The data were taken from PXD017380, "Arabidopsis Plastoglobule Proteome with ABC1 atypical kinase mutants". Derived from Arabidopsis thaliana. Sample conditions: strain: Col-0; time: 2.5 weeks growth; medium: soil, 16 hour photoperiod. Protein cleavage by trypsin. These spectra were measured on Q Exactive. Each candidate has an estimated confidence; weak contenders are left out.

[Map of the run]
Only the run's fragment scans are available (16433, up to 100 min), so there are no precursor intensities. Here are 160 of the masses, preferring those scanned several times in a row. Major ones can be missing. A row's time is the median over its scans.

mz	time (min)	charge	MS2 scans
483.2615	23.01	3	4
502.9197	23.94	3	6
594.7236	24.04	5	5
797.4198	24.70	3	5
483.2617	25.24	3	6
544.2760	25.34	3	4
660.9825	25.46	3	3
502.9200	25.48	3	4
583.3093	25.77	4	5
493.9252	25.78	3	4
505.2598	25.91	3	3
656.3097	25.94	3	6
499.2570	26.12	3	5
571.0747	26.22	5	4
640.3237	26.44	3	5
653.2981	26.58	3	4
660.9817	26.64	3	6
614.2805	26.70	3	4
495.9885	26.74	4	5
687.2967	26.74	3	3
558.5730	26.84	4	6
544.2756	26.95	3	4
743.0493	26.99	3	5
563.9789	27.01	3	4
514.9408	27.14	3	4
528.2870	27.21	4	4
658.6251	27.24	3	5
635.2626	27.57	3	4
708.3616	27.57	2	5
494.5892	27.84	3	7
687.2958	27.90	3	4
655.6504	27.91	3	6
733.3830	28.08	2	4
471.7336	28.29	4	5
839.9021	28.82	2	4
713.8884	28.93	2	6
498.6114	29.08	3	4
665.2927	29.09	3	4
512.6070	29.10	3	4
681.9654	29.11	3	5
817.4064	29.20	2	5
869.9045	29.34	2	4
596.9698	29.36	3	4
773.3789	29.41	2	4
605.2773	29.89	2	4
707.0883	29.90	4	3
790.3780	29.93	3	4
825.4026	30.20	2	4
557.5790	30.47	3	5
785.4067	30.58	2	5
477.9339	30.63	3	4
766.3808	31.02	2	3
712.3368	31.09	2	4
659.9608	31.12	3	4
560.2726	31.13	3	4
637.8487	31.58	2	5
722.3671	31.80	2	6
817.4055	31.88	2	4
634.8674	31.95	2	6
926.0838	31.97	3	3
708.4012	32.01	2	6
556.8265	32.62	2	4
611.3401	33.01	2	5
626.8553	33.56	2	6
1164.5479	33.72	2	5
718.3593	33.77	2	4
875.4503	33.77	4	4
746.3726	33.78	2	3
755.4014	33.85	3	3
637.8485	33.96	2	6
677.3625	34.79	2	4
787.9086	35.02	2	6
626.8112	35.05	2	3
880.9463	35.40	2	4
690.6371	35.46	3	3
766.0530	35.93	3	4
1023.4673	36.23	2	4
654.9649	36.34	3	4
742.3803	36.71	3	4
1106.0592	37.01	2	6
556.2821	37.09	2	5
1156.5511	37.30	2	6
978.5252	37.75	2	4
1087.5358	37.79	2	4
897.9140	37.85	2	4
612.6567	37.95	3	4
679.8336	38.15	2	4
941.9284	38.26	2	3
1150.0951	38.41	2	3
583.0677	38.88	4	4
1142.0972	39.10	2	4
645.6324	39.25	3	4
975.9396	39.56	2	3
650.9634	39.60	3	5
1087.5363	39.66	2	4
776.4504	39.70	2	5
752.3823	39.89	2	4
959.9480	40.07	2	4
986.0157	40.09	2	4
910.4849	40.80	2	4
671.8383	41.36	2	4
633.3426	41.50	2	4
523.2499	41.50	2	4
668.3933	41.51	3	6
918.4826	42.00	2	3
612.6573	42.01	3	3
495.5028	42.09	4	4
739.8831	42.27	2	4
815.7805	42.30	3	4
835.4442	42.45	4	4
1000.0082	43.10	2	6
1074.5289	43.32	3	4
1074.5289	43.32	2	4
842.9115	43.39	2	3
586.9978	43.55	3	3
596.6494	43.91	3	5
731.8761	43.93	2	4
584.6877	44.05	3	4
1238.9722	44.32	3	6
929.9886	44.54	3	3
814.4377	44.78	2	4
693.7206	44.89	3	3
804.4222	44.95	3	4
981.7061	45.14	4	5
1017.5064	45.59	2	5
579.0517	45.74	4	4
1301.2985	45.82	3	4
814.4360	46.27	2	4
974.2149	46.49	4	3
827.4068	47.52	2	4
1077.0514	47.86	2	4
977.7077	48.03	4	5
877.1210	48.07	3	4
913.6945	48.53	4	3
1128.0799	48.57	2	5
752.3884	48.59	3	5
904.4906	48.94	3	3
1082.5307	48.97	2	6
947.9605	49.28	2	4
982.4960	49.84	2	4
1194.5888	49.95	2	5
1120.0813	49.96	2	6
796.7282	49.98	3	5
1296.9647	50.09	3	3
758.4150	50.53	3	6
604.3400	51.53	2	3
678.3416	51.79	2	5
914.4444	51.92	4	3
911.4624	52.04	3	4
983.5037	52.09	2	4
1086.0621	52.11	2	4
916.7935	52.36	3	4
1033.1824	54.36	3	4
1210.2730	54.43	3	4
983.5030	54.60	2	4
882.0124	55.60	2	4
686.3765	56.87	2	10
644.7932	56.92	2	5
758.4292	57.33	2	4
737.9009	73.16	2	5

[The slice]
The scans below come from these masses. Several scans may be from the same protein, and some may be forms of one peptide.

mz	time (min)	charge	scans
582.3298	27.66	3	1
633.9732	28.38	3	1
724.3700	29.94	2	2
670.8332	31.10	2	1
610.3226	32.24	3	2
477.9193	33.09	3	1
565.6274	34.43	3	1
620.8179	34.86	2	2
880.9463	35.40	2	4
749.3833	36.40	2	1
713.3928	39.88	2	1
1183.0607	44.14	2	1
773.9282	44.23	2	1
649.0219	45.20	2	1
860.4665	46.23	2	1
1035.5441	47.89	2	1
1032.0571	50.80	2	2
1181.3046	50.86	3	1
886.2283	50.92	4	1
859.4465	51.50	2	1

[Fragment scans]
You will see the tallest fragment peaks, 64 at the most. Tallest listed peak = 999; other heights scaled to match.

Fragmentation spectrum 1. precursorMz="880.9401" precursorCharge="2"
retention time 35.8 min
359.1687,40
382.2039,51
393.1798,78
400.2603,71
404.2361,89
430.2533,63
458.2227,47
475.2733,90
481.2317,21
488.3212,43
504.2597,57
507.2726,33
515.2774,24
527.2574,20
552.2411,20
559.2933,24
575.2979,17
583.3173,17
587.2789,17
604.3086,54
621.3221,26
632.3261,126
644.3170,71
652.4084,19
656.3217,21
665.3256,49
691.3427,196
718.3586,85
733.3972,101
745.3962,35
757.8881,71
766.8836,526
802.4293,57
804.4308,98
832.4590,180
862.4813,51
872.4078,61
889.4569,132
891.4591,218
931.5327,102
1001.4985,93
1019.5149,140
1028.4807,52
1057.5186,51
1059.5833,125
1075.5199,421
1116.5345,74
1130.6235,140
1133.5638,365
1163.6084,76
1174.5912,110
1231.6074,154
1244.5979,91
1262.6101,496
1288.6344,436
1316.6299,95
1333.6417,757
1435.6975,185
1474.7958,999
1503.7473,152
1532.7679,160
Best hit: DLPFGGVGESGIGAYHGK
Estimated probability: 50%
Competing matches: DLPFGGVGESGLGAYHGK [50%]
Marked peaks for the first candidate:
766.8836: y16++
1288.6344: y14
1075.5199: y11
1435.6975: y15
1532.7679: y16
1231.6074: y13
889.4569: y9
632.3261: y6
1174.5912: y12
718.3586: y15++
757.8881: y16-H2O++
872.4078: b9
504.2597: y4
802.4293: y8
1057.5186: y11-H2O
745.3962: y7
559.2933: a6
587.2789: b6
575.2979: y5
Another precursor seems to contribute: VSAGLAENQSLSEAWAK/2 at m/z 880.95, with y5 604.3086, y6 691.3427, y7 804.4308, y8 891.4591, y9 1019.5149, y10 1133.5638, y11 1262.6101, y12 1333.6417, y14 1503.7473

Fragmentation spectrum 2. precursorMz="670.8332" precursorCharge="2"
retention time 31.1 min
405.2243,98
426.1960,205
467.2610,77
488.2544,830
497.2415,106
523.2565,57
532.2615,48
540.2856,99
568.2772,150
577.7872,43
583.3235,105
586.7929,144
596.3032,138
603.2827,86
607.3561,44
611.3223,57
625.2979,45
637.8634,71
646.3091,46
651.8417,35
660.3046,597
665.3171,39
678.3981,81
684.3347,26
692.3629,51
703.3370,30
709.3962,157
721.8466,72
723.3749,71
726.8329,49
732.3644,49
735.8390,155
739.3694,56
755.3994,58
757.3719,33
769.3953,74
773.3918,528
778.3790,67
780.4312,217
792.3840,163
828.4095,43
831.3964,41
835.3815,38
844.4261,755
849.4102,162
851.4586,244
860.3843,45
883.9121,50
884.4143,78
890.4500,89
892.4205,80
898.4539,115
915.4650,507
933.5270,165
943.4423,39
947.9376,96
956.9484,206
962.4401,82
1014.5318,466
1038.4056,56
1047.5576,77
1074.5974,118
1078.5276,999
Best hit: YVYAAIGDPM[Oxidation]PK
Estimated probability: 99%
Marked peaks:
1078.5276: y10
488.2544: y4
844.4261: y8
660.3046: y6
773.3918: y7
915.4650: y9
1014.5318: y10-CH4SO
780.4312: y8-CH4SO
568.2772: b5
596.3032: y6-CH4SO
497.2415: b4
540.2856: a5
603.2827: y5

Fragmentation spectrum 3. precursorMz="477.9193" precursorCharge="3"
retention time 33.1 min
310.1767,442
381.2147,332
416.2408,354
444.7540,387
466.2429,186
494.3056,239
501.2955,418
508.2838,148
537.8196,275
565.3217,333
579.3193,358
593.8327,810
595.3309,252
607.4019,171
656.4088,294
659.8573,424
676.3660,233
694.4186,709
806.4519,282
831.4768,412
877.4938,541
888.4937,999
Best hit: NMGGALGHSLLAYK
Estimated probability: 99%
Marked peaks:
888.4937: y8
593.8327: y12++
694.4186: y6
310.1767: y2
501.2955: y9++
831.4768: y7
444.7540: y8++
416.2408: y7++
565.3217: y11++
381.2147: y3
494.3056: y4

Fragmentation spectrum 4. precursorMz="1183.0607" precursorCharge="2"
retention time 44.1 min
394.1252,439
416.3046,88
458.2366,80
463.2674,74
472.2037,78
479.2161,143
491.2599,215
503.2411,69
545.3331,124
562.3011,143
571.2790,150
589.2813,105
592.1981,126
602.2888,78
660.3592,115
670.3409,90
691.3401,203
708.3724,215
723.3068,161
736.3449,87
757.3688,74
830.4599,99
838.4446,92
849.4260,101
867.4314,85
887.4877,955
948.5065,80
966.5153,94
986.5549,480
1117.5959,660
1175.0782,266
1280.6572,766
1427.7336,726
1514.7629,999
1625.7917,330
Best hit: YDDLSEQSFYMVGGIDEVVAK
Estimated probability: 90%
Marked peaks:
1514.7629: y14
887.4877: y9
1280.6572: y12
1427.7336: y13
1117.5959: y11
986.5549: y10
394.1252: b3
1625.7917: y15-NH3
545.3331: y5
660.3592: y6
830.4599: y8

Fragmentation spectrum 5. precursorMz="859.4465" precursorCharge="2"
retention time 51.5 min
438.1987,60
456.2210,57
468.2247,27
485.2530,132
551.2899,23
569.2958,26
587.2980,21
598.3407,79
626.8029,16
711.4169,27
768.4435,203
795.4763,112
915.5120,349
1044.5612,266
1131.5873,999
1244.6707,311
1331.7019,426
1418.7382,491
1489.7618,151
Best hit: DLASSLSEFGLIYFR
Estimated probability: 99%
Marked peaks:
1131.5873: y9
1418.7382: y12
1331.7019: y11
915.5120: y7
1244.6707: y10
1044.5612: y8
768.4435: y6
1489.7618: y13
485.2530: y3
598.3407: y4
468.2247: y3-NH3
711.4169: y5
569.2958: b6-H2O

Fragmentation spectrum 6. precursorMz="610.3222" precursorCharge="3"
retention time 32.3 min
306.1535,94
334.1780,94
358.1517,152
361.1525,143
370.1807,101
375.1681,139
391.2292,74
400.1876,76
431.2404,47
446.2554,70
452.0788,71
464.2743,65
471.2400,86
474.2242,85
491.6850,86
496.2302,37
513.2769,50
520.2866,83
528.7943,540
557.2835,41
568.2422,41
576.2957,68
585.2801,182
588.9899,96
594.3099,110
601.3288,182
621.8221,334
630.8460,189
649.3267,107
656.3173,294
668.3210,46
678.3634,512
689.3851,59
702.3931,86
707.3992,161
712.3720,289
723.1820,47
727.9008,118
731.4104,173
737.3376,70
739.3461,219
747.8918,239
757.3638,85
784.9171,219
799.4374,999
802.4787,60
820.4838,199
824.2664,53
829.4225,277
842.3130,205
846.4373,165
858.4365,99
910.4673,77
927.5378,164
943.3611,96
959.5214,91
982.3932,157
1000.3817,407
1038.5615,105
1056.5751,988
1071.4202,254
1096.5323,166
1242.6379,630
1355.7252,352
Best hit: IM[Oxidation]NVLGEPIDERGEIK
Estimated probability: 99%
Marked peaks:
1056.5751: y9
1242.6379: y11
528.7943: y9++
678.3634: y12++
1355.7252: y12
621.8221: y11++
784.9171: y14++
731.4104: y6
846.4373: y7
375.1681: b3
727.9008: y13++
1038.5615: y9-H2O
858.4365: y15++
588.9899: precursor-CH4SO+++
959.5214: y8

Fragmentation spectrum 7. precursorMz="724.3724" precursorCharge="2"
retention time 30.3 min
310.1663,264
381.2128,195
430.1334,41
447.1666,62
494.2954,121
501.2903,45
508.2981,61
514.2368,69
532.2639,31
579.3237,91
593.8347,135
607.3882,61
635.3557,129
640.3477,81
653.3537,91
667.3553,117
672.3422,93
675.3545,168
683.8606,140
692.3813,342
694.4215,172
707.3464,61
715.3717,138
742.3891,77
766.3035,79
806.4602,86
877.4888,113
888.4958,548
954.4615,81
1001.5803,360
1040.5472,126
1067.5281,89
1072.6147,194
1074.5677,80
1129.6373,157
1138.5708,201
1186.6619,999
Relative to scan 3, the neutral mass is about 15.99 Da heavier. The peaks in common include that scan's y3, y4, y6, y8, y9++ and y12++.
Best hit: NM[Oxidation]GGALGHSLLAYK
Estimated probability: 99%
Marked peaks:
1186.6619: y12
888.4958: y8
1001.5803: y9
1138.5708: b12
381.2128: y3
1072.6147: y10
694.4215: y6
1129.6373: y11
715.3717: precursor-H2O++
593.8347: y12++
635.3557: y13-CH4SO++
494.2954: y4
667.3553: y13++
1067.5281: b11
954.4615: b10
1074.5677: b12-CH4SO
447.1666: b5
607.3882: y5
501.2903: y9++
430.1334: b5-NH3

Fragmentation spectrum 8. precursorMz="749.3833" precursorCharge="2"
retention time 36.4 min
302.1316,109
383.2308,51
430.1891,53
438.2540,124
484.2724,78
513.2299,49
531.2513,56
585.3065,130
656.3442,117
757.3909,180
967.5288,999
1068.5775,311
Best hit: TAEQTPLTAFYAGK
Estimated probability: 90%
Marked peaks:
967.5288: y9
1068.5775: y10
757.3909: y7
585.3065: y5
656.3442: y6
484.2724: y9++
383.2308: internal PLTA
513.2299: b5-H2O

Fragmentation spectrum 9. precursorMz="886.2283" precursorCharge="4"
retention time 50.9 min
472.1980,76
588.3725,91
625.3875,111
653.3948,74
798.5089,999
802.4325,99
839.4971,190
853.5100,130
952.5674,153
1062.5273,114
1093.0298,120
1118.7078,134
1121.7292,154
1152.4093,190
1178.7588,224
Best hit: ISPTILLDVPEASSM[Oxidation]M[Oxidation]QEEIFGPLLPIITVQK
Estimated probability: 60%
Marked peaks:
798.5089: y7
1178.7588: y11
1121.7292: y10
952.5674: b9
853.5100: b8
625.3875: b6
588.3725: y5

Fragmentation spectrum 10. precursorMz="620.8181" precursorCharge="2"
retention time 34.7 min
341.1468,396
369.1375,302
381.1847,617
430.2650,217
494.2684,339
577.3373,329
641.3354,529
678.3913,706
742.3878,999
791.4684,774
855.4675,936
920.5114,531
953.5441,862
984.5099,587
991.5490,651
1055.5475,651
Best hit: ANAELTFLSM[Oxidation]K
Estimated probability: 99%
Marked peaks:
742.3878: y6
855.4675: y7
791.4684: y7-CH4SO
1055.5475: y9
991.5490: y9-CH4SO
381.1847: y3
984.5099: y8
920.5114: y8-CH4SO
641.3354: y5
494.2684: y4
577.3373: y5-CH4SO
430.2650: y4-CH4SO

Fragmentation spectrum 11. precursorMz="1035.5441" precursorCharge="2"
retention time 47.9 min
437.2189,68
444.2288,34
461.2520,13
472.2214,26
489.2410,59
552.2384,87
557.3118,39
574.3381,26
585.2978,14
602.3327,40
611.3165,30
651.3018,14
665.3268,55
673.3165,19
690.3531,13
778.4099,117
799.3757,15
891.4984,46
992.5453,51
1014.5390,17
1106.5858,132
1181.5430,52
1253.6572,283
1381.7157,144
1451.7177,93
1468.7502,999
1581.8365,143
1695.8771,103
Best hit: LFNNISQFNTILIDFDR
Estimated probability: 99%
Marked peaks:
1468.7502: y12
1253.6572: y10
1381.7157: y11
1581.8365: y13
1106.5858: y9
778.4099: y6
1695.8771: y14
1451.7177: y12-NH3
552.2384: y4
437.2189: y3
665.3268: y5
992.5453: y8
891.4984: y7
602.3327: b5
472.2214: b4-NH3
574.3381: a5

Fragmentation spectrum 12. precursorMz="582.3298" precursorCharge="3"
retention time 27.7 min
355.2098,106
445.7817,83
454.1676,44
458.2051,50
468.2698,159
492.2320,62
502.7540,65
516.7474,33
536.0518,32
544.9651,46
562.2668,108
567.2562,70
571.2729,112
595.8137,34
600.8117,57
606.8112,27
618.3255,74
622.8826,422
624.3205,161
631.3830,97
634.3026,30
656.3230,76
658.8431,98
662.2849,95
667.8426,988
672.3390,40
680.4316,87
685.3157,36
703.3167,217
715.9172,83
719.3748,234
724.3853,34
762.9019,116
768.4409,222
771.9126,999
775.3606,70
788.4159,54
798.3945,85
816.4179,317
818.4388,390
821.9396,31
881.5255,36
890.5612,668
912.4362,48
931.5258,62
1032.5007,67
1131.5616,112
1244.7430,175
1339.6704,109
Best hit: LSNGEPEKPLVIHVGR
Estimated probability: 90%
Marked peaks:
890.5612: y8
622.8826: y11++
1244.7430: y11
468.2698: y4
680.4316: y6
715.9172: y13++
445.7817: y8++

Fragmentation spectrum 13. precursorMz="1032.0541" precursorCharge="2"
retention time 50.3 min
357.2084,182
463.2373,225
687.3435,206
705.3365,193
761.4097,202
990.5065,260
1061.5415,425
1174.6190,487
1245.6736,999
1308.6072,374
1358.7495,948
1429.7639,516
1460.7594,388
Best hit: TYVGAAAALALAVDEALHLGH
Estimated probability: 90%
Marked peaks:
1245.6736: y12
1358.7495: y13
1429.7639: y14
1174.6190: y11
1061.5415: y10
990.5065: y9
463.2373: y4
687.3435: b8-H2O

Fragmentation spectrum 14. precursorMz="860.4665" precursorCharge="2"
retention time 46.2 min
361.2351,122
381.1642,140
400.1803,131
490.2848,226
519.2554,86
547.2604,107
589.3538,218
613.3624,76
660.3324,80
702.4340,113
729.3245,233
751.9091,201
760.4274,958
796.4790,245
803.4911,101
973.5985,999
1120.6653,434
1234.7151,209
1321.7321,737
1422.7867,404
Best hit: EAPTSNFLGTLVELTK
Estimated probability: 99%
Marked peaks:
973.5985: y9
760.4274: y14++
1321.7321: y12
1120.6653: y10
1422.7867: y13
729.3245: b7-H2O
490.2848: y4
589.3538: y5
1234.7151: y11
751.9091: y14-NH3++
702.4340: y6
803.4911: y7
660.3324: internal PTSNFL

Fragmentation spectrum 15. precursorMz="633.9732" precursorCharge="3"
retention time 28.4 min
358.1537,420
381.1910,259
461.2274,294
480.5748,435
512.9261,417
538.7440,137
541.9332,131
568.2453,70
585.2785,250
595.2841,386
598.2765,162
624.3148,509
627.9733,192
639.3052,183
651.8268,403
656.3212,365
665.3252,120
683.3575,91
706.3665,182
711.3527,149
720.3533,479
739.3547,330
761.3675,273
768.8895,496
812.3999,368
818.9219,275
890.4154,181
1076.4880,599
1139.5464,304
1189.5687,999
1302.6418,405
Best hit: M[Dioxidation]LSPHILGEEHYNTAR
Estimated probability: 85%
Marked peaks:
1189.5687: y10
1076.4880: y9
624.3148: y5
768.8895: y13++
720.3533: y12++
512.9261: y13+++
1302.6418: y11
651.8268: y11++
595.2841: y10++
812.3999: y14++
1139.5464: b10
761.3675: y6
381.1910: y6++
627.9733: precursor-H2O+++
890.4154: y7
598.2765: b5
711.3527: b6
538.7440: y9++
541.9332: y14+++
683.3575: a6

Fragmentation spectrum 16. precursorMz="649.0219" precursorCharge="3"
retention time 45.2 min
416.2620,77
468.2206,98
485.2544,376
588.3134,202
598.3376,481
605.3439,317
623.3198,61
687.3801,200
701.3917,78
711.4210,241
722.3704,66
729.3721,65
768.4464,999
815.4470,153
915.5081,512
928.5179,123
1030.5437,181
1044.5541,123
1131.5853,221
Against scan 5, the neutral mass is about 227.17 Da heavier. Shared peaks include scan 5's y3, y4, y5, y6, y7, y8 and y9.
Best hit: VKDLASSLSEFGLIYFR
Estimated probability: 99%
Marked peaks:
768.4464: y6
915.5081: y7
598.3376: y4
485.2544: y3
711.4210: y5
1131.5853: y9
1030.5437: b10
1044.5541: y8
468.2206: y3-NH3
701.3917: b7

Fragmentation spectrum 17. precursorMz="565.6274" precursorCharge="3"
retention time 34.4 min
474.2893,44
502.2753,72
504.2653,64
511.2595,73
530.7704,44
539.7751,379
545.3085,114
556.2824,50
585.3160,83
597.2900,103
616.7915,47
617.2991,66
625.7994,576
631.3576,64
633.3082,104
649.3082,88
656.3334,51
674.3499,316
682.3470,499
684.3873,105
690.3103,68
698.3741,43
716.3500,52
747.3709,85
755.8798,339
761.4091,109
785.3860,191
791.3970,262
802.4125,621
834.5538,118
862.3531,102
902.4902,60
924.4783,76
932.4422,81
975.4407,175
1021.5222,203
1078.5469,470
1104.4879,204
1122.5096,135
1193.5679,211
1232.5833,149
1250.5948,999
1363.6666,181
Best hit: IAFIGDGPYKEDLEK
Estimated probability: 99%
Marked peaks:
1250.5948: y11
625.7994: y11++
682.3470: y12++
1078.5469: y9
539.7751: y9++
755.8798: y13++
674.3499: b7
791.3970: y14++
1193.5679: y10
1021.5222: y8
1363.6666: y12
1232.5833: y11-H2O
761.4091: y6
633.3082: y5
597.2900: y10++
747.3709: y13-NH3++
924.4783: y7
511.2595: y8++
617.2991: y11-H2O++ M+1
504.2653: y4
656.3334: b7-H2O
616.7915: y11-H2O++
530.7704: y9-H2O++

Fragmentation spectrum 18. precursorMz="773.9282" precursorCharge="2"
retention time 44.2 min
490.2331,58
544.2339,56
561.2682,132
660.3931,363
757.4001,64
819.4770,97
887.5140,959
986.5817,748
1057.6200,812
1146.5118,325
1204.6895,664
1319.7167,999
Best hit: NLDFAVINPAFLGR
Estimated probability: 90%
Marked peaks:
1319.7167: y12
887.5140: y8
1057.6200: y10
986.5817: y9
1204.6895: y11
561.2682: b5
757.4001: y7-NH3
490.2331: b4

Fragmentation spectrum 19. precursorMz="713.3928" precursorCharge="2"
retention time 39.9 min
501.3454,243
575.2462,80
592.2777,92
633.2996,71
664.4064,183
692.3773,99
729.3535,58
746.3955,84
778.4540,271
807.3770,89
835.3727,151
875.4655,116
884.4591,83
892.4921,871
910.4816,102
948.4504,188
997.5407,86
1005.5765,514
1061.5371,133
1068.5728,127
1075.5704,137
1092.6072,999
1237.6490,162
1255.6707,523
Best hit: GIYSLNNYLQIK
Estimated probability: 99%
Marked peaks:
1092.6072: y9
892.4921: y7
1255.6707: y10
1005.5765: y8
778.4540: y6
501.3454: y4
664.4064: y5
1237.6490: y10-H2O
1075.5704: y9-NH3
875.4655: y7-NH3

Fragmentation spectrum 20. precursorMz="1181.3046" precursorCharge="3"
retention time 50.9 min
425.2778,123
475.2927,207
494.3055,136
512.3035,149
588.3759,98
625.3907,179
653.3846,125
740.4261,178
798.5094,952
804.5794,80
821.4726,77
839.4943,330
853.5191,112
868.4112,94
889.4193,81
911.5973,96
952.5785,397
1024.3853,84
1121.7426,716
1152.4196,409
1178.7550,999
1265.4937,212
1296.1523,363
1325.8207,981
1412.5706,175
Best hit: ISPTILLDVPEASSM[Oxidation]M[Oxidation]QEEIFGPLLPIITVQK
Estimated probability: 90%
Marked peaks:
1178.7550: y11
1325.8207: y12
798.5094: y7
1121.7426: y10
952.5785: b9
475.2927: y4
625.3907: b6
512.3035: b5
494.3055: b5-H2O
425.2778: internal PTIL
853.5191: b8
588.3759: y5
911.5973: y8

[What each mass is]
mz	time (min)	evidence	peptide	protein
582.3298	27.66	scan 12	LSNGEPEKPLVIHVGR	SQD2
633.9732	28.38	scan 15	M[Dioxidation]LSPHILGEEHYNTAR	At5g08670 (or a close relative)
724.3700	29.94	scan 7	NM[Oxidation]GGALGHSLLAYK	Adenylosuccinate lyase (Q8RY94)
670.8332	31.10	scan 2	YVYAAIGDPM[Oxidation]PK	CCD4
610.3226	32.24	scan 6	IM[Oxidation]NVLGEPIDERGEIK	At5g08670 (or a close relative)
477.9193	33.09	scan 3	NMGGALGHSLLAYK	Adenylosuccinate lyase (Q8RY94)
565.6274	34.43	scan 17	IAFIGDGPYKEDLEK	SQD2
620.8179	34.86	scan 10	ANAELTFLSM[Oxidation]K	Adenylosuccinate lyase (Q8RY94)
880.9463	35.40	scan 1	DLPFGGVGESGIGAYHGK (I or L uncertain)	ALDH3I1
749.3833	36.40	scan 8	TAEQTPLTAFYAGK	ALDH2B4
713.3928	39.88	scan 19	GIYSLNNYLQIK	ALDH2B4
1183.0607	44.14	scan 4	YDDLSEQSFYMVGGIDEVVAK	At5g08670 (or a close relative)
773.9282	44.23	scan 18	NLDFAVINPAFLGR	CCD4
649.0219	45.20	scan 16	VKDLASSLSEFGLIYFR	Adenylosuccinate lyase (Q8RY94)
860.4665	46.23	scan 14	EAPTSNFLGTLVELTK	Alpha/beta-Hydrolases superfamily protein (A4IJ41)
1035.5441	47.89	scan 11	LFNNISQFNTILIDFDR	Adenylosuccinate lyase (Q8RY94)
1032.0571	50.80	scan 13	TYVGAAAALALAVDEALHLGH	Adenylosuccinate lyase (Q8RY94)
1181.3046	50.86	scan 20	ISPTILLDVPEASSM[Oxidation]M[Oxidation]QEEIFGPLLPIITVQK	ALDH3I1
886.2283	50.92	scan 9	ISPTILLDVPEASSM[Oxidation]M[Oxidation]QEEIFGPLLPIITVQK (uncertain)	ALDH3I1, if the peptide is right
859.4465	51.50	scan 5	DLASSLSEFGLIYFR	Adenylosuccinate lyase (Q8RY94)

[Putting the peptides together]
- Scans 1 and 20: 2 peptides of Aldehyde dehydrogenase family 3 member I1, chloroplastic (ALDH3I1, Q8W033). These scans cover residues 392-423 and 475-492 of its 550 residues. Scan 9 may belong here too.
- Scans 2 and 18: 2 peptides of Probable carotenoid cleavage dioxygenase 4, chloroplastic (CCD4, O49675). These scans cover residues 462-475 and 479-490 of its 595 residues.
- Scans 3, 5, 7, 10, 11, 13 and 16: 6 peptides of Adenylosuccinate lyase (At4g18440, Q8RY94). These scans cover residues 93-109, 330-346, 390-400, 418-431 and 516-536 of its 536 residues.
- Scans 4, 6 and 15: 3 peptides of ATP synthase subunit beta-1, mitochondrial (At5g08670, P83483). These scans cover residues 169-184, 434-449 and 526-546 of its 556 residues. Each could also come from a close relative.
- Scans 8 and 19: 2 peptides of Aldehyde dehydrogenase family 2 member B4, mitochondrial (ALDH2B4, Q9SU63). These scans cover residues 230-243 and 515-526 of its 538 residues.
- Scans 12 and 17: 2 peptides of Sulfoquinovosyl transferase SQD2 (SQD2, Q8S4F6). These scans cover residues 301-316 and 338-352 of its 510 residues.